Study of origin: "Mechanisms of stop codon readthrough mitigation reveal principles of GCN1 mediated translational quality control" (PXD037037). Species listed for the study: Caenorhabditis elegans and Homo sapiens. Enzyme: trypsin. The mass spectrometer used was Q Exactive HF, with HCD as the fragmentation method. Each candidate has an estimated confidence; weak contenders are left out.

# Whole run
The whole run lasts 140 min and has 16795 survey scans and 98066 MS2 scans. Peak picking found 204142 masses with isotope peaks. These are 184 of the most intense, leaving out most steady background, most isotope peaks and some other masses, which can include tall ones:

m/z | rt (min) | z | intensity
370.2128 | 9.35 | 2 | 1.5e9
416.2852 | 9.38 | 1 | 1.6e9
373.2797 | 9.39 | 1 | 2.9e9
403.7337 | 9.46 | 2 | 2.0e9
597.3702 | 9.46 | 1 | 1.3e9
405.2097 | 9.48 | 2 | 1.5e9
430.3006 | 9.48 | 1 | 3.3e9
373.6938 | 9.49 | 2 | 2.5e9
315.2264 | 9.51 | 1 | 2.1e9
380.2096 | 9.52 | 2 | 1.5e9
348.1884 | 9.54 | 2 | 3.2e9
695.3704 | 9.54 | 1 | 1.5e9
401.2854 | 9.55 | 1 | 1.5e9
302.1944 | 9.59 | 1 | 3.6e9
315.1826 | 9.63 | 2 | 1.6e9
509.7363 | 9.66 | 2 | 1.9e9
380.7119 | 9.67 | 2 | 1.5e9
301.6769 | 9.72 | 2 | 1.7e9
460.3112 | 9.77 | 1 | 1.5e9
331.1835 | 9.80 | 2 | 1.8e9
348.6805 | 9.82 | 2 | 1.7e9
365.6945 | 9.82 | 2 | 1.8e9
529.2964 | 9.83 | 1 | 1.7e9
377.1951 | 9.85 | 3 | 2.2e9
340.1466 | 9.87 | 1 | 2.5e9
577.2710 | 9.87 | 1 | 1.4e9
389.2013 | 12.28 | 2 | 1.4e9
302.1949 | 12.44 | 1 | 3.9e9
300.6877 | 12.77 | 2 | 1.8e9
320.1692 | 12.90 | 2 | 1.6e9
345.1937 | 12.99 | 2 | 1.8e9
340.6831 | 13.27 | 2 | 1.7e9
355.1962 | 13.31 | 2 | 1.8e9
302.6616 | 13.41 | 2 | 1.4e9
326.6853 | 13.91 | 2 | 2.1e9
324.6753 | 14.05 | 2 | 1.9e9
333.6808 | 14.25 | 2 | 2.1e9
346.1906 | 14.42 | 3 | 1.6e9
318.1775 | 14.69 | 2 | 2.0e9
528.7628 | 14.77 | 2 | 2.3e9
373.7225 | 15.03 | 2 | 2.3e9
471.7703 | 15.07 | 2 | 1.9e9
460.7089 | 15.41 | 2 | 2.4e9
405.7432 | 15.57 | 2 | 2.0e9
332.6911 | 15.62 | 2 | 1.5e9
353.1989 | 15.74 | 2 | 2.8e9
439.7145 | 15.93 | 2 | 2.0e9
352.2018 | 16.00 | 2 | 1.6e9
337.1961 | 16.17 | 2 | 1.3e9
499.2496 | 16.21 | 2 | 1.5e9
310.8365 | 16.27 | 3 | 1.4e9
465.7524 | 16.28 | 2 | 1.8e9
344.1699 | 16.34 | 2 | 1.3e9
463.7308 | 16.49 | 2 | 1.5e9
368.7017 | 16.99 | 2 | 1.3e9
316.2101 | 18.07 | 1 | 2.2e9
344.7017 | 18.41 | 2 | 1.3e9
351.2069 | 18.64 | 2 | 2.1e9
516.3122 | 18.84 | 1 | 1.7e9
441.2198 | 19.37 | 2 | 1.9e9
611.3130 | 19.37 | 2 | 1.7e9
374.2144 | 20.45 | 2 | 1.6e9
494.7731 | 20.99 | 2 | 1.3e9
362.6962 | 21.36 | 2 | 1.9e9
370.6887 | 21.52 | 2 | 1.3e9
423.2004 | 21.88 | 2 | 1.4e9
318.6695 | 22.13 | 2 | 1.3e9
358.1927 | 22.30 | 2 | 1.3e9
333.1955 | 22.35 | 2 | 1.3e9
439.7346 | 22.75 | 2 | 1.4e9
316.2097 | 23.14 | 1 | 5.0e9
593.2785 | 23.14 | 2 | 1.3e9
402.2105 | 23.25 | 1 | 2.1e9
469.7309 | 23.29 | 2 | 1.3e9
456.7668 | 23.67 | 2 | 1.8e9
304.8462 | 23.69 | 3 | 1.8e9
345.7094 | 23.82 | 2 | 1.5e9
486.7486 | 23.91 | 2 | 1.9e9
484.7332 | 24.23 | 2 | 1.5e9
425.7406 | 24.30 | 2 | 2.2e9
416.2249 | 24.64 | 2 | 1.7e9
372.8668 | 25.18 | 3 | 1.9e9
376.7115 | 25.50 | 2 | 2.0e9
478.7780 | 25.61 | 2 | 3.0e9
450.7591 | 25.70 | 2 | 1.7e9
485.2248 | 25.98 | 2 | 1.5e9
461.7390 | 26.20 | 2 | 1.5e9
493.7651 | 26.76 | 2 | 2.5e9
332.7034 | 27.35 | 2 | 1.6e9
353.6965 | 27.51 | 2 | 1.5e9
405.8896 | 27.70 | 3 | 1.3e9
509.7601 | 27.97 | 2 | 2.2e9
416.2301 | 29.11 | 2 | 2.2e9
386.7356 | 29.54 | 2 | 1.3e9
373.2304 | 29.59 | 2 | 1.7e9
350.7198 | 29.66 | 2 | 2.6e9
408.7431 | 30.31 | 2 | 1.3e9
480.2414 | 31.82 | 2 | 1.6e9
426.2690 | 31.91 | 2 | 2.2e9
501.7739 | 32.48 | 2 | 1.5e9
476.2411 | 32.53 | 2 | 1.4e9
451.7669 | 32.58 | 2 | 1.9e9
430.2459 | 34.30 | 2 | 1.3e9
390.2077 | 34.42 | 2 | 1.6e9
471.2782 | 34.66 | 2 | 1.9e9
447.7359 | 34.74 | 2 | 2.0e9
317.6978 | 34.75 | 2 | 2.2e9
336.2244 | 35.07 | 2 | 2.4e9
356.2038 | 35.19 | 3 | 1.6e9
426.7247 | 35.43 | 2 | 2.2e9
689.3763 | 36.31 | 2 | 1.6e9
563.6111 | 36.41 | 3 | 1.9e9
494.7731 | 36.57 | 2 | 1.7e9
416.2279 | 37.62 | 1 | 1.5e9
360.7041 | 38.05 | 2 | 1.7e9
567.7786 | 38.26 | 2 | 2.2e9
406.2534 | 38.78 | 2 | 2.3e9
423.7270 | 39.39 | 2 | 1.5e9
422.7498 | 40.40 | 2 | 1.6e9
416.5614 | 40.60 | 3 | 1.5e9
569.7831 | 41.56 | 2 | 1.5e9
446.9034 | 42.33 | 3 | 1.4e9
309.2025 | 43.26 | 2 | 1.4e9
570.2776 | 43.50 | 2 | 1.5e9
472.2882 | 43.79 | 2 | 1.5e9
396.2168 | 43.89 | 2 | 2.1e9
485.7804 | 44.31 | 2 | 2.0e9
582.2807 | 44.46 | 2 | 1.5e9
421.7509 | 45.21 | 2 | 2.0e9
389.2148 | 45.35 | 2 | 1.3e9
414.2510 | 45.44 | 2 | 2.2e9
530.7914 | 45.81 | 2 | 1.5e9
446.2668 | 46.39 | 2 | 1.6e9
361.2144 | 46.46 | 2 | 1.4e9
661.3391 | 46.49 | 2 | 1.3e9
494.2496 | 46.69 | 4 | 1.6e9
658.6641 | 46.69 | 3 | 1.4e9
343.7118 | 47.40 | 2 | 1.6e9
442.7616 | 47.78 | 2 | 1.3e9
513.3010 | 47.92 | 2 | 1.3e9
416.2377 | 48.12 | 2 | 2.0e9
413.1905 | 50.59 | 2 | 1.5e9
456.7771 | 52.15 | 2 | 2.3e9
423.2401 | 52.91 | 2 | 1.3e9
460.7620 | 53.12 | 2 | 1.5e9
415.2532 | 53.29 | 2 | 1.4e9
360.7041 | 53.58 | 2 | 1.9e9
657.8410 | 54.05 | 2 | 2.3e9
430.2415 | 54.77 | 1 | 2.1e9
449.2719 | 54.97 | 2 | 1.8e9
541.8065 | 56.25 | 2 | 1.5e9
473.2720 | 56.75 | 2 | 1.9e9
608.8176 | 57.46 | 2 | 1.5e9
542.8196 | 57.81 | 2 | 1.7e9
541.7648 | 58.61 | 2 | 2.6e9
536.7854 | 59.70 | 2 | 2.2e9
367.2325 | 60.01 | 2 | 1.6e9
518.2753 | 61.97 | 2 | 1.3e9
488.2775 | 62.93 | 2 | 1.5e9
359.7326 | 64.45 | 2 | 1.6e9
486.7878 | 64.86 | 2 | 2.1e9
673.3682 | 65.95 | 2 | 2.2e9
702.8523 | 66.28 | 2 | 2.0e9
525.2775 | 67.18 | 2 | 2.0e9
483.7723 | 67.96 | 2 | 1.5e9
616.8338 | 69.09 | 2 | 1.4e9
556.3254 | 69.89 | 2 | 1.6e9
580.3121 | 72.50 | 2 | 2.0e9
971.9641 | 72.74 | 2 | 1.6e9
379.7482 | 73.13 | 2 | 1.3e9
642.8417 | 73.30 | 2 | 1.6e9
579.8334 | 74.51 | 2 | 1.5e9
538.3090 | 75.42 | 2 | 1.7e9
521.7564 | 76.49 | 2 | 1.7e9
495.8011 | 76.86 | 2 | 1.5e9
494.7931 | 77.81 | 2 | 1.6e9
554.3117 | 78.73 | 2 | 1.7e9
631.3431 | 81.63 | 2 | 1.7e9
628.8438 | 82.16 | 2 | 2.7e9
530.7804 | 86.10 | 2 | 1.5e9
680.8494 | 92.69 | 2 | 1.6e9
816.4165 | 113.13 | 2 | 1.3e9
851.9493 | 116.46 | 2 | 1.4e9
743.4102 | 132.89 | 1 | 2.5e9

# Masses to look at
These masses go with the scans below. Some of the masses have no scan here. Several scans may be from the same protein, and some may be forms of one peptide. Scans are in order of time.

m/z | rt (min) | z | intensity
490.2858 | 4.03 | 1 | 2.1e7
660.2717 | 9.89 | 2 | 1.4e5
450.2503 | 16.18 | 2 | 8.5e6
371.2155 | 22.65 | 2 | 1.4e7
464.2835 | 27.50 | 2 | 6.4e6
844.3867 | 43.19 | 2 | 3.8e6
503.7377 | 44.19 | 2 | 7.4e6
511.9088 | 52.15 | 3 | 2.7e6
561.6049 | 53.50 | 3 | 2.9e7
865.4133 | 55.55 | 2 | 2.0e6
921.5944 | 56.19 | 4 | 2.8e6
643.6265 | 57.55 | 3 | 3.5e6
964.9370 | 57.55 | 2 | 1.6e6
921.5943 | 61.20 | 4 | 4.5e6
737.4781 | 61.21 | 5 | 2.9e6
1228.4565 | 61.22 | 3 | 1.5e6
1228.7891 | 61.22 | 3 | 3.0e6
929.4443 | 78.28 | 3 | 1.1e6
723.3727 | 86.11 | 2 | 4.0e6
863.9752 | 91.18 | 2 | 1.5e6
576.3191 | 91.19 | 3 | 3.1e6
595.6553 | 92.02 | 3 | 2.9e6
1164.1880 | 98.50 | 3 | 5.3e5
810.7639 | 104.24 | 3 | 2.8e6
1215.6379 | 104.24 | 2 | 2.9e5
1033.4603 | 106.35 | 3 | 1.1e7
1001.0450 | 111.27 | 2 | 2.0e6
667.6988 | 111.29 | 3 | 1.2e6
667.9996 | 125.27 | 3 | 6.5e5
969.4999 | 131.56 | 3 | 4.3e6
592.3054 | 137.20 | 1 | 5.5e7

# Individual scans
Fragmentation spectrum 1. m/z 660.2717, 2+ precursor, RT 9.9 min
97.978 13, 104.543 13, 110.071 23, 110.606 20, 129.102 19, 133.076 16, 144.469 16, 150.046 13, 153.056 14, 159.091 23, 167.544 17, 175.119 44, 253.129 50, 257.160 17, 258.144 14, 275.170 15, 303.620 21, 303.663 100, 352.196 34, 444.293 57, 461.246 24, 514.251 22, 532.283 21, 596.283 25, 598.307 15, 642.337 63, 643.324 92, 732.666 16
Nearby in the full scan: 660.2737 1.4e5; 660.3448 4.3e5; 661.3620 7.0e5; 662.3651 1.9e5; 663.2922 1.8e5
Matched peaks: no ion series assigned
Peptide candidates: no peptide assigned

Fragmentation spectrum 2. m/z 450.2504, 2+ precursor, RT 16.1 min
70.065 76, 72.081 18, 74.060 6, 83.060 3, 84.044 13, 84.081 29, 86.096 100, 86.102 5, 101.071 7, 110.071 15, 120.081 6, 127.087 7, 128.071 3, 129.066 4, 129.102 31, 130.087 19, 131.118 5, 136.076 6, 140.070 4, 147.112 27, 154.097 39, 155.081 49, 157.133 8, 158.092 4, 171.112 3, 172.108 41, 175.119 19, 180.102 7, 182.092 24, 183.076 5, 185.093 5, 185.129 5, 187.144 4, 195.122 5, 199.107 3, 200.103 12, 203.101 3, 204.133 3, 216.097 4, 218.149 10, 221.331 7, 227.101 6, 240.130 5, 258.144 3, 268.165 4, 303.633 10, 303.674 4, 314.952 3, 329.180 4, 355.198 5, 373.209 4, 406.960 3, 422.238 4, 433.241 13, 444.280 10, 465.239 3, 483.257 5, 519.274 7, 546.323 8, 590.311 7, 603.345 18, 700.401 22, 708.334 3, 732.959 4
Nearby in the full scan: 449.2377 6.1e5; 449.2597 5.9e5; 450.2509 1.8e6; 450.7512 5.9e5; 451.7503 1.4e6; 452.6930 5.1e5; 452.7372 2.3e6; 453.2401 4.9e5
Matched peaks: 70.065 [immonium P]; 84.044 [immonium Q-NH3]; 84.081 [immonium K-NH3]; 86.096 [immonium L/I]; 101.071 [a(1)]; 127.087 [internal-PG-CO]; 129.102 [y(1)-H2O]; 130.087 [y(1)-NH3]; 147.112 [y(1)]; 155.081 [internal-PG]; 171.112 [internal-GL]; 172.108 [a(2)]; 182.092 [b(2)-H2O]; 183.076 [b(2)-NH3]; 200.103 [b(2)]; 216.097 [internal-SQ]; 218.149 [y(2)]; 258.144 [internal-GLS]; 268.165 [internal-PGL]; 329.180 [y(3)-NH3]; 355.198 [internal-PGLS]; 433.241 [y(4)]; 483.257 [internal-PGLSQ]; 546.323 [y(5)]; 603.345 [y(6)]; 700.401 [y(7)]
Peptide candidates: {"QAPGLSQAK": "high"}

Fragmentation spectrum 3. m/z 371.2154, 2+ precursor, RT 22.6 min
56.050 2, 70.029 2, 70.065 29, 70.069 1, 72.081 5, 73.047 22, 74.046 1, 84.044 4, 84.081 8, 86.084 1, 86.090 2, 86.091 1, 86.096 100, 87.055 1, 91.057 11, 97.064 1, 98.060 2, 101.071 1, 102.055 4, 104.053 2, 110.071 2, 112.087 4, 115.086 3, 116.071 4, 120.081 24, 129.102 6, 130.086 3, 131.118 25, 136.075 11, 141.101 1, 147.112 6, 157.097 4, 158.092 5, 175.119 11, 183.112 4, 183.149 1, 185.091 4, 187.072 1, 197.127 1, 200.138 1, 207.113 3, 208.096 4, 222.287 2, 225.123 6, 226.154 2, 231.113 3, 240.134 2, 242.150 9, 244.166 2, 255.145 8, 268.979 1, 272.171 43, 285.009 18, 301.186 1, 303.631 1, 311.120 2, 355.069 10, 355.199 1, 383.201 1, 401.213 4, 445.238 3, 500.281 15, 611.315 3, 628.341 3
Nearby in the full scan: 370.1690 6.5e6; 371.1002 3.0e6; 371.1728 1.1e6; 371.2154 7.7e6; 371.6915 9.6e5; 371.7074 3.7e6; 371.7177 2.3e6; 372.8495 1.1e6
Matched peaks: 70.065 [immonium P]; 72.081 [immonium V]; 84.044 [immonium E-H2O]; 102.055 [immonium E]; 112.087 [immonium R-NH3]; 158.092 [y(1)-NH3]; 175.119 [y(1)]; 242.150 [b(3)]; 255.145 [y(2)-NH3]; 272.171 [y(2)]; 383.201 [y(3)-H2O]; 401.213 [y(3)]; 500.281 [y(4)]
Peptide candidates: {"VAAVEPR": "medium", "GLALDPR": "very low"}
The fragments do not clearly separate these candidates.

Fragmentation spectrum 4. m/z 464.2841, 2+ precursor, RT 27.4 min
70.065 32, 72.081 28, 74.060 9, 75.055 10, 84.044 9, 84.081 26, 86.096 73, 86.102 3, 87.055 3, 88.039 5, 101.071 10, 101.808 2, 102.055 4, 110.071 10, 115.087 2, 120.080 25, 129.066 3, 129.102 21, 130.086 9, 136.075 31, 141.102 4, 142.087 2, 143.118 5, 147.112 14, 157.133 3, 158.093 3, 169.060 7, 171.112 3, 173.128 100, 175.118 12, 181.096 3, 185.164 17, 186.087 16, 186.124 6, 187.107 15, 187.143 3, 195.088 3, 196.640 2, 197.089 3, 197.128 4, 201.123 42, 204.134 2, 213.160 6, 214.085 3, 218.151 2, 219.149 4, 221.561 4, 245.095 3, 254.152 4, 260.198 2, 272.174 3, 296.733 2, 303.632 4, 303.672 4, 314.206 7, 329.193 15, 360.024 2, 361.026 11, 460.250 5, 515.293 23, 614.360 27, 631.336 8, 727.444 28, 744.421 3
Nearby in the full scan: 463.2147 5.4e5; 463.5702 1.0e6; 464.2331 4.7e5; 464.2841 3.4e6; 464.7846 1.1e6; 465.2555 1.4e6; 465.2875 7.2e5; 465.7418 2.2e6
Matched peaks: 70.065 [immonium P]; 72.081 [immonium V]; 74.060 [a(1)]; 86.096 [immonium L/I]; 158.093 [y(1)-NH3]; 173.128 [a(2)]; 175.118 [y(1)]; 185.164 [internal-VI-CO]; 201.123 [b(2)]; 213.160 [internal-VI]; 272.174 [y(2)]; 314.206 [b(3)]; 329.193 [y(3)]; 515.293 [y(4)]; 614.360 [y(5)]; 727.444 [y(6)]
Peptide candidates: {"TVIVK[Carboxymethyl]GPR": "medium"}

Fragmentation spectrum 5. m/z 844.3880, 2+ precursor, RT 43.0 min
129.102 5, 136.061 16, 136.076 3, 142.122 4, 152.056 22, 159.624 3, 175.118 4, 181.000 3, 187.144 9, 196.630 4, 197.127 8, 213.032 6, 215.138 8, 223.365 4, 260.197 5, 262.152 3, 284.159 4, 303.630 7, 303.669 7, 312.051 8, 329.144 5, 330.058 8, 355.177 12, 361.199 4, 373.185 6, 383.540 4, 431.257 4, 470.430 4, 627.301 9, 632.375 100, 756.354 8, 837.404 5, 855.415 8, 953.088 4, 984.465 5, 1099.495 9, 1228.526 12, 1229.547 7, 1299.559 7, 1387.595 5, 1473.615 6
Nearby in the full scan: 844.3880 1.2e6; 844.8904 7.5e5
Matched peaks: 136.076 [immonium Y]; 175.118 [y(1)]; 187.144 [a(2)]; 197.127 [b(2)-H2O]; 215.138 [b(2)]; 262.152 [y(2)]; 284.159 [b(3)-H2O]; 627.301 [y(5)]; 756.354 [y(6)]; 837.404 [y(7)-H2O]; 855.415 [y(7)]; 984.465 [y(8)]; 1099.495 [y(9)]; 1228.526 [y(10)]; 1299.559 [y(11)]; 1473.615 [y(13)]
Peptide candidates: {"LTSSAEDEVETTYSR": "high"}

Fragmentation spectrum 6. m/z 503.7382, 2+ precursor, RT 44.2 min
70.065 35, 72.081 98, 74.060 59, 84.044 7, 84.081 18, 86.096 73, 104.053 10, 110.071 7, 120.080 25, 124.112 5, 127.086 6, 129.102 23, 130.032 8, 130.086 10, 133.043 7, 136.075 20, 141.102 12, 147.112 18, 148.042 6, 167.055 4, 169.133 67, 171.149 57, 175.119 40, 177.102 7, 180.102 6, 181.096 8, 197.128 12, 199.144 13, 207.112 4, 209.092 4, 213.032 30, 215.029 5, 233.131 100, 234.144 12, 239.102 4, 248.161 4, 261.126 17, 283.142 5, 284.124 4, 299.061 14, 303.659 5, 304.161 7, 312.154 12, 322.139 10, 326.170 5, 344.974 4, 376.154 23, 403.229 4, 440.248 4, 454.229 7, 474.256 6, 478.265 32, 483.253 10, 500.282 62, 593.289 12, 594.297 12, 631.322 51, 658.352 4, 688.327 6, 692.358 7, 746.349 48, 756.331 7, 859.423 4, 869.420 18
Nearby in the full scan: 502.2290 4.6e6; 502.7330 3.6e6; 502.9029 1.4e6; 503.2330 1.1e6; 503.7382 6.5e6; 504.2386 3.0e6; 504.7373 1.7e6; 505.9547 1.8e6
Matched peaks: 70.065 [immonium P]; 72.081 [immonium V]; 84.044 [immonium E-H2O]; 86.096 [immonium L/I]; 104.053 [immonium M]; 175.119 [y(1)]; 197.128 [b(2)-CH4SO]; 233.131 [a(2)]; 261.126 [b(2)]; 304.161 [y(2)]; 312.154 [b(3)-CH4SO]; 326.170 [internal-PVE]; 376.154 [b(3)]; 403.229 [y(3)]; 483.253 [y(4)-NH3]; 500.282 [y(4)]; 631.322 [y(5)]; 746.349 [y(6)]
Peptide candidates: {"M[Oxidation]IDMPVER": "high"}

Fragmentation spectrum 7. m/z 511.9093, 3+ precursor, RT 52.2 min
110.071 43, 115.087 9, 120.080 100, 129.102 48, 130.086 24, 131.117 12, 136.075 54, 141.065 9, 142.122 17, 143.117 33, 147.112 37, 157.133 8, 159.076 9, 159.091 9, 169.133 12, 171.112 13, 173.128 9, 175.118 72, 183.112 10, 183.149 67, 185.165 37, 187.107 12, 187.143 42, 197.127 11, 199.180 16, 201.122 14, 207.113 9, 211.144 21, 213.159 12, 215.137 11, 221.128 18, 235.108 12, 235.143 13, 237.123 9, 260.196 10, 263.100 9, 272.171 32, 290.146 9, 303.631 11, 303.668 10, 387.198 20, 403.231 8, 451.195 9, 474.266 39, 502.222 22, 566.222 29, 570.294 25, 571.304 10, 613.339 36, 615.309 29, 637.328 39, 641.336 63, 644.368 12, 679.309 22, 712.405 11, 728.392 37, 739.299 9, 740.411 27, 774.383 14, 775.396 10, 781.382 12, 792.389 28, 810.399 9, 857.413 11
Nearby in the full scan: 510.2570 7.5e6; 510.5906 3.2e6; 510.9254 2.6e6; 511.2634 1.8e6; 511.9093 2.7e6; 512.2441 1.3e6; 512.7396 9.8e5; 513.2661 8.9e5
Matched peaks: 110.071 [immonium H]; 136.075 [immonium Y]; 175.118 [y(1)]; 183.149 [a(2)]; 211.144 [b(2)]; 290.146 [y(2)]; 403.231 [y(3)]; 474.266 [y(4)]; 637.328 [y(5)]; 774.383 [y(6)]
Peptide candidates: {"LPLC[Carbamidomethyl]EM[Oxidation]HYALDR": "high"}

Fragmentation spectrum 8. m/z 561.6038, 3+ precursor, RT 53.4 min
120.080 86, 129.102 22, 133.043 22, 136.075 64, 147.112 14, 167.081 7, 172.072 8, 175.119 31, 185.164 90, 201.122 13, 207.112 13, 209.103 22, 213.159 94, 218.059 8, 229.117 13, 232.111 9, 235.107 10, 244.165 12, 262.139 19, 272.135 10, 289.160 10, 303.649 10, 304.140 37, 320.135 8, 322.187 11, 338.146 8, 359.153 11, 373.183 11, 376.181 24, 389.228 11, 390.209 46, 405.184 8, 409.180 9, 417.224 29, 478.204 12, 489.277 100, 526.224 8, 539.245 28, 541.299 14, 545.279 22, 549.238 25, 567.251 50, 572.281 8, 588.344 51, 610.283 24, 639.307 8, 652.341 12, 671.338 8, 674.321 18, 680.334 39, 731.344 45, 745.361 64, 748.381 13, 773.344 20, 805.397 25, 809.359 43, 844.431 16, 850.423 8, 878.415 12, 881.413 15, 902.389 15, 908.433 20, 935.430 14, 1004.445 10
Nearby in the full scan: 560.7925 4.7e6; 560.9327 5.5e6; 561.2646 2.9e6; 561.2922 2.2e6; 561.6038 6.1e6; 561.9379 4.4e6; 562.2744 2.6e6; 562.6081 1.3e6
Matched peaks: no ion series assigned
Peptide candidates: unidentified

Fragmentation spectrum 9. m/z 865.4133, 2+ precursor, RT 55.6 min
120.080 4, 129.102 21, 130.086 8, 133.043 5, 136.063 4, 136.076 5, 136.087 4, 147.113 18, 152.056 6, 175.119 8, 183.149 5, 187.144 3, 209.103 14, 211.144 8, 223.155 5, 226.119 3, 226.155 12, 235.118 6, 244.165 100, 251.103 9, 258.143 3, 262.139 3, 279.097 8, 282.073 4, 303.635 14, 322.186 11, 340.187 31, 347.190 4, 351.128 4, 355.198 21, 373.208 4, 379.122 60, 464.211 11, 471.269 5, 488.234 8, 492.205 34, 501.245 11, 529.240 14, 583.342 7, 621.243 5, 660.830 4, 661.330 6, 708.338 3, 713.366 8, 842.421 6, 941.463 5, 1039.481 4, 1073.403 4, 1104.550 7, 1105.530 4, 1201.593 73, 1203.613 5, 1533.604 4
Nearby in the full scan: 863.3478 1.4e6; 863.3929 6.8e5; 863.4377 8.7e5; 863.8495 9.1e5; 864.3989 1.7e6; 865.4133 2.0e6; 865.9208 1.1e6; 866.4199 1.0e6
Matched peaks: 136.076 [immonium Y]; 175.119 [y(1)]; 251.103 [a(2)]; 279.097 [b(2)]; 471.269 [y(4)]; 501.245 [a(4)]; 529.240 [b(4)]; 660.830 [y(12)-H2O++]; 661.330 [y(12)-NH3++]; 713.366 [y(7)]; 842.421 [y(8)]; 941.463 [y(9)]; 1104.550 [y(10)]; 1201.593 [y(11)]
Peptide candidates: {"DYLHPYVEAGNPQAR": "high"}

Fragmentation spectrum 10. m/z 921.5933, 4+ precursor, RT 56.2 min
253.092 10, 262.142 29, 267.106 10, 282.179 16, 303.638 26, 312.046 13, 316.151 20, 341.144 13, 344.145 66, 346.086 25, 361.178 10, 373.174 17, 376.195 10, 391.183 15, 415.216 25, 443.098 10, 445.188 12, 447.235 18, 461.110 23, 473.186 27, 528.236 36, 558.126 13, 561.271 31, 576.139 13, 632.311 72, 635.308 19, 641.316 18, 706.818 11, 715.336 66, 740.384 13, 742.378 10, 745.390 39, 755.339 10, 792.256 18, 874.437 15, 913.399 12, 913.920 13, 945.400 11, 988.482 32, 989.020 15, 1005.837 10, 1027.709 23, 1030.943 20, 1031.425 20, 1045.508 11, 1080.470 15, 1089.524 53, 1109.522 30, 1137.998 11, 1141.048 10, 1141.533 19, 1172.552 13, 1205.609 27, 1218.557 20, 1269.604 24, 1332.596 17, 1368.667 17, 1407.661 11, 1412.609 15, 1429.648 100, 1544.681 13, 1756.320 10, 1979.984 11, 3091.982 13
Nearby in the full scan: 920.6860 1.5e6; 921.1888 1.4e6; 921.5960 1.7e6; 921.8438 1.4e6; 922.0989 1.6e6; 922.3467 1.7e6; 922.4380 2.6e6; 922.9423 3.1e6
Matched peaks: 262.142 [y(2)]; 316.151 [a(3)]; 344.145 [b(3)]; 346.086 [internal-DDD]; 373.174 [y(3)-H2O]; 391.183 [y(3)]; 445.188 [a(4)]; 461.110 [internal-DDDD]; 473.186 [b(4)]; 528.236 [y(4)]; 635.308 [y(11)++]; 641.316 [y(5)]; 740.384 [y(6)]; 1030.943 [y(18)++]; 1080.470 [y(19)++]; 1137.998 [y(20)++]; 1172.552 [y(10)]; 1205.609 [y(11)-CH4SO]; 1269.604 [y(11)]
Peptide candidates: {"DLDEMDDDDDDDDVGDHDDDHPGM[Oxidation]EVVLHEDK": "fairly high"}

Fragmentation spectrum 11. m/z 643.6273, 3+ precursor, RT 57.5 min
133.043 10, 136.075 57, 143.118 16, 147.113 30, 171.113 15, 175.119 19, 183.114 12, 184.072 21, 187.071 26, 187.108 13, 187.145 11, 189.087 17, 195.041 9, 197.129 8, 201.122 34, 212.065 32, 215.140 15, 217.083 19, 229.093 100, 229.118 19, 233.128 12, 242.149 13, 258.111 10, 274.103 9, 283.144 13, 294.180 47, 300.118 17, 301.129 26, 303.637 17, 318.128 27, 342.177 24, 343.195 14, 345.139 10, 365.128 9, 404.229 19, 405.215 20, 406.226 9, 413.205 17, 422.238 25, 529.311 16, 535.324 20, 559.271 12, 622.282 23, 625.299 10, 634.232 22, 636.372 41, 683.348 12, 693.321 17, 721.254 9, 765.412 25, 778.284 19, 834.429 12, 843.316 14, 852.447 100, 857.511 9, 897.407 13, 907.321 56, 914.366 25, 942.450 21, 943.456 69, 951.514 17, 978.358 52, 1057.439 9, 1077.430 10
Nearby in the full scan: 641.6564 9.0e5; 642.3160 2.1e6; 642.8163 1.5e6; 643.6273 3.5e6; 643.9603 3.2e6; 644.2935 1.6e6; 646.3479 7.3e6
Matched peaks: 136.075 [immonium Y]; 143.118 [internal-AV-CO]; 147.113 [y(1)]; 171.113 [internal-AV]; 187.071 [internal-DA]; 187.108 [internal-VS]; 187.145 [internal-TL-CO]; 189.087 [internal-SE-CO]; 197.129 [internal-TL-H2O]; 215.140 [internal-TL]; 217.083 [internal-SE]; 242.149 [internal-LQ]; 274.103 [internal-DAS]; 294.180 [y(2)]; 300.118 [internal-SET-H2O]; 301.129 [b(2)]; 318.128 [internal-SET]; 343.195 [internal-TLQ]; 345.139 [internal-ASGE]; 404.229 [y(3)-H2O]; 405.215 [y(3)-NH3]; 422.238 [y(3)]; 535.324 [y(4)]; 634.232 [b(5)]; 636.372 [y(5)]; 721.254 [b(6)]; 765.412 [y(6)]; 778.284 [b(7)]; 834.429 [y(7)-H2O]; 852.447 [y(7)]; 907.321 [b(8)]; 914.366 [b(9)-CH4SO]; 951.514 [y(8)]; 978.358 [b(9)]; 1077.430 [b(10)]
Peptide candidates: {"YHM[Oxidation]DASGEAVSETLQFK": "high"}

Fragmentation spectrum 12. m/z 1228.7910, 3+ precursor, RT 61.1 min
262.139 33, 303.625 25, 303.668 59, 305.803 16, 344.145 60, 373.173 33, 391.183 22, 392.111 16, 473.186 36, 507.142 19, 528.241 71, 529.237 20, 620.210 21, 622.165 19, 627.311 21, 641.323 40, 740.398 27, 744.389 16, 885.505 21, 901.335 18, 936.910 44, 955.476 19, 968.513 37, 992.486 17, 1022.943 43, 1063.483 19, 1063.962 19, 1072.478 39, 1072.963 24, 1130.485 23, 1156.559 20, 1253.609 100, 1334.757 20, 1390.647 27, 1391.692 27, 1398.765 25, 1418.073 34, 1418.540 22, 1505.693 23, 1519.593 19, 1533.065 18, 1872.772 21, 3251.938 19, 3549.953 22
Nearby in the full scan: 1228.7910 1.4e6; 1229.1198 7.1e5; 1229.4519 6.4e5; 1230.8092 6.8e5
Matched peaks: 262.139 [y(2)]; 344.145 [b(3)]; 373.173 [y(3)-H2O]; 391.183 [y(3)]; 392.111 [internal-DEM[Oxidation]]; 473.186 [b(4)]; 507.142 [internal-DEM[Oxidation]D]; 528.241 [y(4)]; 627.311 [y(11)++]; 641.323 [y(5)]; 740.398 [y(6)]; 936.910 [y(16)++]; 968.513 [y(8)]; 1022.943 [y(18)++]; 1063.483 [y(19)-H2O++]; 1063.962 [y(19)-NH3++]; 1072.478 [y(19)++]; 1156.559 [y(10)]; 1253.609 [y(11)]; 1505.693 [y(13)]
Peptide candidates: {"DLDEM[Oxidation]DDDDDDDDVGDHDDDHPGMEVVLHEDK via the M+1 peak": "fairly high"}

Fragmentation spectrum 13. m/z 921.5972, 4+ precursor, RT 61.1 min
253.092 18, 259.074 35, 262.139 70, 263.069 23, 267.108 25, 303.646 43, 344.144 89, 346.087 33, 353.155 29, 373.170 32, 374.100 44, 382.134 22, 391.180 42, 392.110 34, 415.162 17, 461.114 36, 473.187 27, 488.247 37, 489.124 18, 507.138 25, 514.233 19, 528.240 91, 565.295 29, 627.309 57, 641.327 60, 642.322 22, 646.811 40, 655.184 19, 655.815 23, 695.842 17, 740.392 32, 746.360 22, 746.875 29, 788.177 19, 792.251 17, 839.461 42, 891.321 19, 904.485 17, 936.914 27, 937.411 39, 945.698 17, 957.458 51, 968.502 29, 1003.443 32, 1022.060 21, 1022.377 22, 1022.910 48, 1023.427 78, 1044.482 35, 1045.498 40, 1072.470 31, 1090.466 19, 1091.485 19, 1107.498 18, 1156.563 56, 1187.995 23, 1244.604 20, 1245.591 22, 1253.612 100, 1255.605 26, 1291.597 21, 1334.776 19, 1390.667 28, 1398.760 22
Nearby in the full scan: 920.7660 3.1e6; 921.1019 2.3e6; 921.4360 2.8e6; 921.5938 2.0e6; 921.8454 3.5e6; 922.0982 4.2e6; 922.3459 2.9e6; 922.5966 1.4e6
Same precursor as scan 10, but 5 min later. A modification may sit on another residue here, which would move the fragments between the two sites. Recurring here: scan 10's b(3), b(4), y(2), y(3), y(4), y(5) and y(6).
Matched peaks: 262.139 [y(2)]; 344.144 [b(3)]; 346.087 [internal-DDD]; 373.170 [y(3)-H2O]; 374.100 [internal-DEM[Oxidation]-H2O]; 382.134 [internal-HED]; 391.180 [y(3)]; 392.110 [internal-DEM[Oxidation]]; 415.162 [internal-PGME]; 461.114 [internal-DDDD]; 473.187 [b(4)]; 507.138 [internal-DEM[Oxidation]D]; 514.233 [internal-PGMEV]; 528.240 [y(4)]; 627.309 [y(11)++]; 641.327 [y(5)]; 695.842 [y(12)++]; 740.392 [y(6)]; 839.461 [y(7)]; 936.914 [y(16)++]; 937.411 [y(16)++ iso1]; 968.502 [y(8)]; 1022.060 [y(27)+++]; 1072.470 [y(19)++]; 1156.563 [y(10)]; 1253.612 [y(11)]; 1390.667 [y(12)]
Peptide candidates: {"DLDEM[Oxidation]DDDDDDDDVGDHDDDHPGMEVVLHEDK": "fairly high"}

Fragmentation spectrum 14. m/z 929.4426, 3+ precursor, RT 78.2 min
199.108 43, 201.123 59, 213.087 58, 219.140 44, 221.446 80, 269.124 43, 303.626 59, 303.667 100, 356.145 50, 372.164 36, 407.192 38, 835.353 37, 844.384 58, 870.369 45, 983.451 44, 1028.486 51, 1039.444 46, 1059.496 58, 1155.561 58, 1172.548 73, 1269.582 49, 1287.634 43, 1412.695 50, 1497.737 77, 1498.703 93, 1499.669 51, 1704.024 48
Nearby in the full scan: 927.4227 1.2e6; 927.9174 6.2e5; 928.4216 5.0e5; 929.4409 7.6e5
Matched peaks: 372.164 [b(3)]; 407.192 [y(3)-NH3]; 844.384 [y(6)]; 870.369 [b(9)-H2O]; 983.451 [b(10)-H2O]; 1028.486 [y(8)]; 1172.548 [y(10)]; 1269.582 [b(13)-H2O]; 1497.737 [y(13)]; 1499.669 [b(15)]
Peptide candidates: {"AYHGDSVASLGTQPDLGSALYQENYK via the M+2 peak": "low"}

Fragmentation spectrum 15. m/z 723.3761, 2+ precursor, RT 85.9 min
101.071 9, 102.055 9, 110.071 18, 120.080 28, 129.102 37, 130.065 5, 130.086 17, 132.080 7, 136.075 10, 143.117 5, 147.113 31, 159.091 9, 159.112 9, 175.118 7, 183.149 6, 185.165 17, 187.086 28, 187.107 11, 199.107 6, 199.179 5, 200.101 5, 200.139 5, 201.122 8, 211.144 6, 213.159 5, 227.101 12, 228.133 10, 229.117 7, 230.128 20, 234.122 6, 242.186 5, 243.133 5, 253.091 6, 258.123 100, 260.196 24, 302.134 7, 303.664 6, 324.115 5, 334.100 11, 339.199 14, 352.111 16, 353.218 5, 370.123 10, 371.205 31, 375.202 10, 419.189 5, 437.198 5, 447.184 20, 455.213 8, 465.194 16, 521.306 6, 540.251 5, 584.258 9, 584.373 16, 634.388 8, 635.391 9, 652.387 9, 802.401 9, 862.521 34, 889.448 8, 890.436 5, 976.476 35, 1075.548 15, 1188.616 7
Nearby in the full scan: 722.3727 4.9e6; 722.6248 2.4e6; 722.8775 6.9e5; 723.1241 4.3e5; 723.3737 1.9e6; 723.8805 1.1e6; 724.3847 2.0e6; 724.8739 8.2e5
Matched peaks: 129.102 [y(1)-H2O]; 130.086 [y(1)-NH3]; 147.113 [y(1)]; 159.091 [immonium W]; 230.128 [a(2)]; 258.123 [b(2)]; 371.205 [b(3)]; 802.401 [y(7)]; 889.448 [y(8)]; 976.476 [y(9)]; 1075.548 [y(10)]; 1188.616 [y(11)]
Peptide candidates: {"AWLVSSGC[Carbamidomethyl]PLQ[Deamidated]VK": "low"}

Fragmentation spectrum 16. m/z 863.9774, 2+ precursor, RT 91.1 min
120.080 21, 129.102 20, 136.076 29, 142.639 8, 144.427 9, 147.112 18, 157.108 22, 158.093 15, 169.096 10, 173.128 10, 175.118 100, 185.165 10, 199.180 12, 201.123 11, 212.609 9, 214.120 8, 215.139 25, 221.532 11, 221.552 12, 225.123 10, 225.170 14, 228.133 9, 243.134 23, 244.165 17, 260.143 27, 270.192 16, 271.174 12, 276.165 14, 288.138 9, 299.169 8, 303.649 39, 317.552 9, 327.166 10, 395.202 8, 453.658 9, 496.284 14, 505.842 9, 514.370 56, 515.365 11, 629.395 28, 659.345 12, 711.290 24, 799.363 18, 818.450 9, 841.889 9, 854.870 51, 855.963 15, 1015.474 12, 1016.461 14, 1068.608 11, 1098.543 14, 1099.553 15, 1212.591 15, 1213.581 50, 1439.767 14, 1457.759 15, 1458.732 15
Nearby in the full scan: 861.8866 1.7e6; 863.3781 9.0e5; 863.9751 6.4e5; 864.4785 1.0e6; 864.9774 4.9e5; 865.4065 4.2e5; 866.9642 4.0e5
Matched peaks: 136.076 [immonium Y]; 157.108 [y(1)-H2O]; 158.093 [y(1)-NH3]; 175.118 [y(1)]; 270.192 [b(2)]; 271.174 [y(2)-NH3]; 496.284 [b(4)]; 514.370 [y(4)]; 629.395 [y(5)]; 659.345 [b(5)]; 1068.608 [y(9)]; 1098.543 [b(9)]; 1099.553 [b(9) iso1]; 1213.581 [b(10)]; 1439.767 [b(12)]; 1457.759 [y(12)]
Peptide candidates: {"RLPEYPQVDDLLLR": "high"}

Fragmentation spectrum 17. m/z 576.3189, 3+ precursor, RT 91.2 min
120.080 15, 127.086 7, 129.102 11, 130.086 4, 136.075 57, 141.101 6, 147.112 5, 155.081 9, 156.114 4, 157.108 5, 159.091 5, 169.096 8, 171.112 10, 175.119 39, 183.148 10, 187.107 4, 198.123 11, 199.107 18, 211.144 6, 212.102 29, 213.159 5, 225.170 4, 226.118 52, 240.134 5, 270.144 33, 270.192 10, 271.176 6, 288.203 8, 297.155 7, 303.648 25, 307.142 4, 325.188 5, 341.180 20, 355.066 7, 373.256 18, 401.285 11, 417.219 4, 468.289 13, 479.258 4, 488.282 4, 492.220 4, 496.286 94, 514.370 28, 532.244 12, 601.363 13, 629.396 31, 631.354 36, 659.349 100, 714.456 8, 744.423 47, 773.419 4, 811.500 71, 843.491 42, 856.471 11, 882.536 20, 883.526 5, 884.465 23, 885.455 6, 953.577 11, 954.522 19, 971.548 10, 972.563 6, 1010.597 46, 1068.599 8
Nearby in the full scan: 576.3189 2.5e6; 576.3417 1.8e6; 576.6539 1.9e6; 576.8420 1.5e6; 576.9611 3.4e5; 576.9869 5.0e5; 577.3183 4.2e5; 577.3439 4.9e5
Same neutral mass as scan 16, in a different charge state and at about the same time. Recurring here: scan 16's b(2), b(4), b(5), y(1), y(4), y(5) and y(9).
Matched peaks: 127.086 [b(2)-NH3++]; 136.075 [immonium Y]; 157.108 [y(1)-H2O]; 175.119 [y(1)]; 183.148 [internal-LP-CO]; 198.123 [internal-PQ-CO]; 211.144 [internal-LP]; 226.118 [internal-PQ]; 240.134 [b(4)-NH3++]; 270.192 [b(2)]; 271.176 [y(2)-NH3]; 288.203 [y(2)]; 325.188 [internal-PQV]; 401.285 [y(3)]; 468.289 [a(4)]; 479.258 [b(4)-NH3]; 496.286 [b(4)]; 514.370 [y(4)]; 629.396 [y(5)]; 631.354 [a(5)]; 659.349 [b(5)]; 744.423 [y(6)]; 843.491 [y(7)]; 856.471 [a(7)]; 884.465 [b(7)]; 954.522 [y(8)-NH3]; 971.548 [y(8)]; 1068.599 [y(9)]
Peptide candidates: {"RLPEYPQVDDLLLR": "high"}

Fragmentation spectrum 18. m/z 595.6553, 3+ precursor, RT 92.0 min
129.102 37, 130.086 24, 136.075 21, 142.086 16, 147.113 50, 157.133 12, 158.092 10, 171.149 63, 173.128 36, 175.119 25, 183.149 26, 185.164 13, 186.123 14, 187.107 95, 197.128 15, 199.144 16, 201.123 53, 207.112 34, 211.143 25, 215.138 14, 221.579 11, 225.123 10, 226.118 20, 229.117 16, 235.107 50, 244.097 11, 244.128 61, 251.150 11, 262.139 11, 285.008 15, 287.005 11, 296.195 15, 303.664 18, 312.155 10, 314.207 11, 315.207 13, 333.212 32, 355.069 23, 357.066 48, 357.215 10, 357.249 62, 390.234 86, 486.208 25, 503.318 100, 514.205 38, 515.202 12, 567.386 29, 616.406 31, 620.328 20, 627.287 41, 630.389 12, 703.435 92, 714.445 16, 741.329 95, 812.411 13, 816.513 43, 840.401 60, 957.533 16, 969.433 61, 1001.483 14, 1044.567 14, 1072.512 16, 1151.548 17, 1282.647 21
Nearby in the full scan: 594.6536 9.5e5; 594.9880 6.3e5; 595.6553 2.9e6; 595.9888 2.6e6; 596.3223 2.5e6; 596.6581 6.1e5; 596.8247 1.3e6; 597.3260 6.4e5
Matched peaks: 129.102 [y(1)-H2O]; 130.086 [y(1)-NH3]; 147.113 [y(1)]; 173.128 [internal-LS-CO]; 187.107 [y(3)-NH3++]; 201.123 [internal-LS]; 229.117 [internal-VE]; 235.107 [a(2)]; 244.128 [internal-GK[Carboxymethyl]]; 251.150 [internal-HI]; 296.195 [internal-LSL-H2O]; 314.207 [internal-LSL]; 333.212 [y(2)]; 357.215 [internal-LGK[Carboxymethyl]]; 390.234 [y(3)]; 486.208 [a(4)]; 503.318 [y(4)]; 514.205 [b(4)]; 616.406 [y(5)]; 627.287 [b(5)]; 703.435 [y(6)]; 741.329 [b(6)]; 816.513 [y(7)]; 840.401 [b(7)]; 969.433 [b(8)]; 1151.548 [b(10)-H2O]; 1282.647 [b(11)]
Peptide candidates: {"DFNHINVELSLLGK[Carboxymethyl]K": "medium"}

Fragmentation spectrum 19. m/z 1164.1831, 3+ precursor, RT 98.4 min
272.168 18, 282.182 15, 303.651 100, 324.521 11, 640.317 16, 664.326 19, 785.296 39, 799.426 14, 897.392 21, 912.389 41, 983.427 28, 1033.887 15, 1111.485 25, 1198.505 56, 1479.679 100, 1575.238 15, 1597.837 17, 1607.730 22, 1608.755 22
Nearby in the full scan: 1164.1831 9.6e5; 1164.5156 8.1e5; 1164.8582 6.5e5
Matched peaks: no ion series assigned
Peptide candidates: no reliable match

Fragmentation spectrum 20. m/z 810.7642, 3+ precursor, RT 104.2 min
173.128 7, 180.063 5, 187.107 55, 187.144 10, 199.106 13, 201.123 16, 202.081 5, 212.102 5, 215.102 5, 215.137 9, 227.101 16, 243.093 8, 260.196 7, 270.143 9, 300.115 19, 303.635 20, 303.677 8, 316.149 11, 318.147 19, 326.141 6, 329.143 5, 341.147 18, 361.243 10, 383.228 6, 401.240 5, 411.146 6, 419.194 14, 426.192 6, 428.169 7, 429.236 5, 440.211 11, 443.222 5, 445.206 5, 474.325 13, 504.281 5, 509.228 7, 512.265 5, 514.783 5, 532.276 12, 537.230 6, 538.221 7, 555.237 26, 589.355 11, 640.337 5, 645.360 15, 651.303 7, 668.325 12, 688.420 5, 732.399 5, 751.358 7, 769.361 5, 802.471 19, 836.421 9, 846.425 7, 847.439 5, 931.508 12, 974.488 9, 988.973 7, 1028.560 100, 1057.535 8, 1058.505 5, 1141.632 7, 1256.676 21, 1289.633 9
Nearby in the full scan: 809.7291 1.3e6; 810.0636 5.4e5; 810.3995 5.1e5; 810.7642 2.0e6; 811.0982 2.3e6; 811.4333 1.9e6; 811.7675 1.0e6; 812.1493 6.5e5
Matched peaks: 173.128 [internal-LS-CO]; 187.107 [internal-VD-CO]; 187.144 [internal-TI-CO]; 199.106 [internal-PE-CO]; 201.123 [internal-LS]; 202.081 [internal-SN]; 215.102 [internal-VD]; 215.137 [internal-TI]; 227.101 [internal-PE]; 260.196 [y(2)]; 316.149 [internal-TVD]; 318.147 [b(2)]; 329.143 [internal-NVD]; 341.147 [internal-PEN]; 361.243 [y(3)]; 419.194 [b(3)]; 429.236 [internal-TVDI]; 440.211 [internal-PENV]; 443.222 [internal-LSNQ]; 474.325 [y(4)]; 504.281 [a(4)]; 514.783 [y(9)++]; 532.276 [b(4)]; 555.237 [internal-PENVD]; 589.355 [y(5)]; 645.360 [b(5)]; 668.325 [internal-PENVDI]; 688.420 [y(6)]; 732.399 [b(6)]; 802.471 [y(7)]; 846.425 [b(7)]; 931.508 [y(8)]; 974.488 [b(8)]; 1028.560 [y(9)]; 1057.535 [b(9)-H2O]; 1058.505 [b(9)-NH3]; 1141.632 [y(10)]; 1256.676 [y(11)]; 1289.633 [b(11)]
Peptide candidates: {"[Acetyl]-M[Oxidation]KTILSNQTVDIPENVDITLK": "high"}

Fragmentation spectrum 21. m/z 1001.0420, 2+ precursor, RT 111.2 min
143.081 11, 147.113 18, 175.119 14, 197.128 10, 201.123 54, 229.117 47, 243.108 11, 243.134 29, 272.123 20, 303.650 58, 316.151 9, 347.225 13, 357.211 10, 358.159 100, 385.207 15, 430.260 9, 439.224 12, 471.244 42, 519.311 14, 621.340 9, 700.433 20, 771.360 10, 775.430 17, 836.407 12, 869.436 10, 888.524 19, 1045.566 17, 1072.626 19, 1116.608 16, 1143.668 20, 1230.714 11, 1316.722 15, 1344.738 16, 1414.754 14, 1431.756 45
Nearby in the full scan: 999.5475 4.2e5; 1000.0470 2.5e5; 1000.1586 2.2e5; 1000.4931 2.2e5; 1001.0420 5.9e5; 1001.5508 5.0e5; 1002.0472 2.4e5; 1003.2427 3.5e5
Matched peaks: 143.081 [internal-AA]; 147.113 [y(1)]; 201.123 [a(2)]; 229.117 [b(2)]; 243.134 [internal-IE]; 347.225 [y(3)]; 358.159 [b(3)]; 430.260 [y(4)-H2O]; 471.244 [b(4)]; 519.311 [y(5)]; 775.430 [y(7)]; 888.524 [y(8)]; 1072.626 [y(10)]; 1143.668 [y(11)]; 1230.714 [y(12)]; 1344.738 [y(13)]; 1414.754 [y(14)-NH3]; 1431.756 [y(14)]
Peptide candidates: {"DIELVSNSAALIQQATTVK": "high"}

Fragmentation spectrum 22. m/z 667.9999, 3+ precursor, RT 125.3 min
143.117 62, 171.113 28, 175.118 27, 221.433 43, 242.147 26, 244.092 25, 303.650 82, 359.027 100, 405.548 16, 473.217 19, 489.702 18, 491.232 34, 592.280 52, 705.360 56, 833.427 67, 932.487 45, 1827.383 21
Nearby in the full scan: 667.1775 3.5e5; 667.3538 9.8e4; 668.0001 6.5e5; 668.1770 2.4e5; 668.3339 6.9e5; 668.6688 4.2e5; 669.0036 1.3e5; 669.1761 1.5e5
Matched peaks: 143.117 [a(2)]; 171.113 [b(2)]; 175.118 [y(1)]; 242.147 [b(3)]; 244.092 [internal-EN]; 491.232 [y(3)]; 592.280 [y(4)]; 705.360 [y(5)]; 833.427 [y(6)]; 932.487 [y(7)]
Peptide candidates: {"GLAEDIENEVVQITW[Oxidation]NR": "medium"}

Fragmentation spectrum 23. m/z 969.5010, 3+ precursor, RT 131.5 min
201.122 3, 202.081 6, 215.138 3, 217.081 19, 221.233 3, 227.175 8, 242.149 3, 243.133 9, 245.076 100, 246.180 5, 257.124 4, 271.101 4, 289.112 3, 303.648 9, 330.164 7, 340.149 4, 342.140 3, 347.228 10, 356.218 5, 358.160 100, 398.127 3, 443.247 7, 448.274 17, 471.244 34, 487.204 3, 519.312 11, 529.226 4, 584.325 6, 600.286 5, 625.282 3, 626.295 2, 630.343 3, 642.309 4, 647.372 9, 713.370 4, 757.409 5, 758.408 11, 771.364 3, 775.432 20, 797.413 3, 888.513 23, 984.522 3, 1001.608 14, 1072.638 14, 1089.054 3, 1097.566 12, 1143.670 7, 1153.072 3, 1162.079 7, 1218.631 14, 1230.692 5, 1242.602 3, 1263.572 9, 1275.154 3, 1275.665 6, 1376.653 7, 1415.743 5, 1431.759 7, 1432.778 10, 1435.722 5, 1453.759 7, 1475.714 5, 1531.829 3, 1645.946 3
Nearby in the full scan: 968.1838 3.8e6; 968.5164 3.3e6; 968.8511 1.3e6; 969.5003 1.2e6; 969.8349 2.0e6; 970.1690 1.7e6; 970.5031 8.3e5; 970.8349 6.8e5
Against scan 21, this peptide measures about 905.41 Da heavier. The peaks in common include that scan's y(3), y(5), y(7), y(8), y(10), y(11), y(12) and y(14). Shifted by that mass: that scan's b(3) to 1263.572 (b(11) here), b(4) to 1376.653 (b(12) here).
Matched peaks: 201.122 [internal-TV]; 202.081 [internal-SN]; 215.138 [internal-EL-CO]; 217.081 [a(2)]; 227.175 [internal-LI]; 242.149 [internal-IQ]; 243.133 [internal-EL]; 245.076 [b(2)]; 246.180 [y(2)]; 257.124 [internal-QQ]; 271.101 [internal-SNS-H2O]; 289.112 [internal-SNS]; 330.164 [a(3)]; 340.149 [b(3)-H2O]; 347.228 [y(3)]; 356.218 [internal-ELI]; 358.160 [b(3)]; 443.247 [a(4)]; 448.274 [y(4)]; 471.244 [b(4)]; 519.312 [y(5)]; 584.325 [b(5)]; 630.343 [y(6)-NH3]; 647.372 [y(6)]; 713.370 [b(6)]; 757.409 [y(7)-H2O]; 758.408 [y(7)-NH3]; 775.432 [y(7)]; 888.513 [y(8)]; 1001.608 [y(9)]; 1072.638 [y(10)]; 1089.054 [y(21)-NH3++]; 1097.566 [y(21)++]; 1143.670 [y(11)]; 1153.072 [y(22)-H2O++]; 1162.079 [y(22)++]; 1218.631 [y(23)++]; 1230.692 [y(12)]; 1263.572 [b(11)]; 1275.154 [y(24)++]; 1275.665 [y(24)++ iso1]; 1376.653 [b(12)]; 1431.759 [y(14)]; 1475.714 [b(13)]
Peptide candidates: {"DELILEGNDIELVSNSAALIQQATTVK and a sodium ion in place of a proton (+21.982 Da), position not fixed by the fragments": "fairly high"}

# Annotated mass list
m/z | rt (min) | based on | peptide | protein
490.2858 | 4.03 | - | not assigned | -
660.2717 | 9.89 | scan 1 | not assigned | -
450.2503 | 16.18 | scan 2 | QAPGLSQAK | SUGP2
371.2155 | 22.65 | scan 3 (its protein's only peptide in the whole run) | VAAVEPR (uncertain) | DUF5709 domain-containing protein (G5ECX3), if the peptide is right (rests on one peptide)
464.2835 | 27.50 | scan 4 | TVIVK[Carboxymethyl]GPR (uncertain) | RPL9, if the peptide is right
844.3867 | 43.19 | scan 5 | LTSSAEDEVETTYSR | HELZ
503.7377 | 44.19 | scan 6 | M[Oxidation]IDMPVER | RNPS1
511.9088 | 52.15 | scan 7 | LPLC[Carbamidomethyl]EM[Oxidation]HYALDR | HELZ
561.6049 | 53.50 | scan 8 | not assigned | -
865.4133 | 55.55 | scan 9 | DYLHPYVEAGNPQAR | HELZ
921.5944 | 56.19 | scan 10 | DLDEMDDDDDDDDVGDHDDDHPGM[Oxidation]EVVLHEDK | EFTUD2
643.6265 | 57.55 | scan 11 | YHM[Oxidation]DASGEAVSETLQFK | SUGP2
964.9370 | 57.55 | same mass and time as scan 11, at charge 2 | YHM[Oxidation]DASGEAVSETLQFK | SUGP2
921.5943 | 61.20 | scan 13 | DLDEM[Oxidation]DDDDDDDDVGDHDDDHPGMEVVLHEDK | EFTUD2
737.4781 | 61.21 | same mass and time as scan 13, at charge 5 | DLDEM[Oxidation]DDDDDDDDVGDHDDDHPGMEVVLHEDK | EFTUD2
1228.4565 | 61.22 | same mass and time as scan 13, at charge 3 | DLDEM[Oxidation]DDDDDDDDVGDHDDDHPGMEVVLHEDK | EFTUD2
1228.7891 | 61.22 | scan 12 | DLDEM[Oxidation]DDDDDDDDVGDHDDDHPGMEVVLHEDK via the M+1 peak | EFTUD2
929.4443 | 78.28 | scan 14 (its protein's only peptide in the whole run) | AYHGDSVASLGTQPDLGSALYQENYK via the M+2 peak (uncertain) | MCCC2, if the peptide is right (rests on one peptide)
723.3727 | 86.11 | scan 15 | AWLVSSGC[Carbamidomethyl]PLQ[Deamidated]VK (only a guess) | SUGP2, if the peptide is right
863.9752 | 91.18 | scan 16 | RLPEYPQVDDLLLR | EIF2B4
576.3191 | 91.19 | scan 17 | RLPEYPQVDDLLLR | EIF2B4
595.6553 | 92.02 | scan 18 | DFNHINVELSLLGK[Carboxymethyl]K (uncertain) | RPL9, if the peptide is right
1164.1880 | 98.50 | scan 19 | not assigned | -
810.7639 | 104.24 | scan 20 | [Acetyl]-M[Oxidation]KTILSNQTVDIPENVDITLK | RPL9
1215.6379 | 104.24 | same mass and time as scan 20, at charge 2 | [Acetyl]-M[Oxidation]KTILSNQTVDIPENVDITLK | RPL9
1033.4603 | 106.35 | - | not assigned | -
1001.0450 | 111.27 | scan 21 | DIELVSNSAALIQQATTVK | RPL9
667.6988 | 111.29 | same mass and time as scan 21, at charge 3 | DIELVSNSAALIQQATTVK | RPL9
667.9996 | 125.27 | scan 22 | GLAEDIENEVVQITW[Oxidation]NR (uncertain) | EFTUD2, if the peptide is right
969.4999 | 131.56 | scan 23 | DELILEGNDIELVSNSAALIQQATTVK, carrying a sodium ion in place of a proton (+21.982 Da) at an undetermined site | RPL9
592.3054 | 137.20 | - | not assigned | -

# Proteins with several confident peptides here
- Scans 2 and 11: 2 peptides of SURP and G-patch domain-containing protein 2 (SUGP2, Q8IX01, Homo sapiens). These scans cover residues 22-38 and 716-724 of its 1082 residues. Scan 15 may belong here too.
- Scans 5, 7 and 9: 3 peptides of Probable helicase with zinc finger domain (HELZ, P42694, Homo sapiens). These scans cover residues 598-609, 709-723 and 1561-1575 of its 1942 residues.
- Scans 20, 21 and 23: 3 peptides of Large ribosomal subunit protein uL6 (RPL9, P32969, Homo sapiens). These scans cover residues 1-21 and 142-168 of its 192 residues. Scans 4 and 18 may belong here too.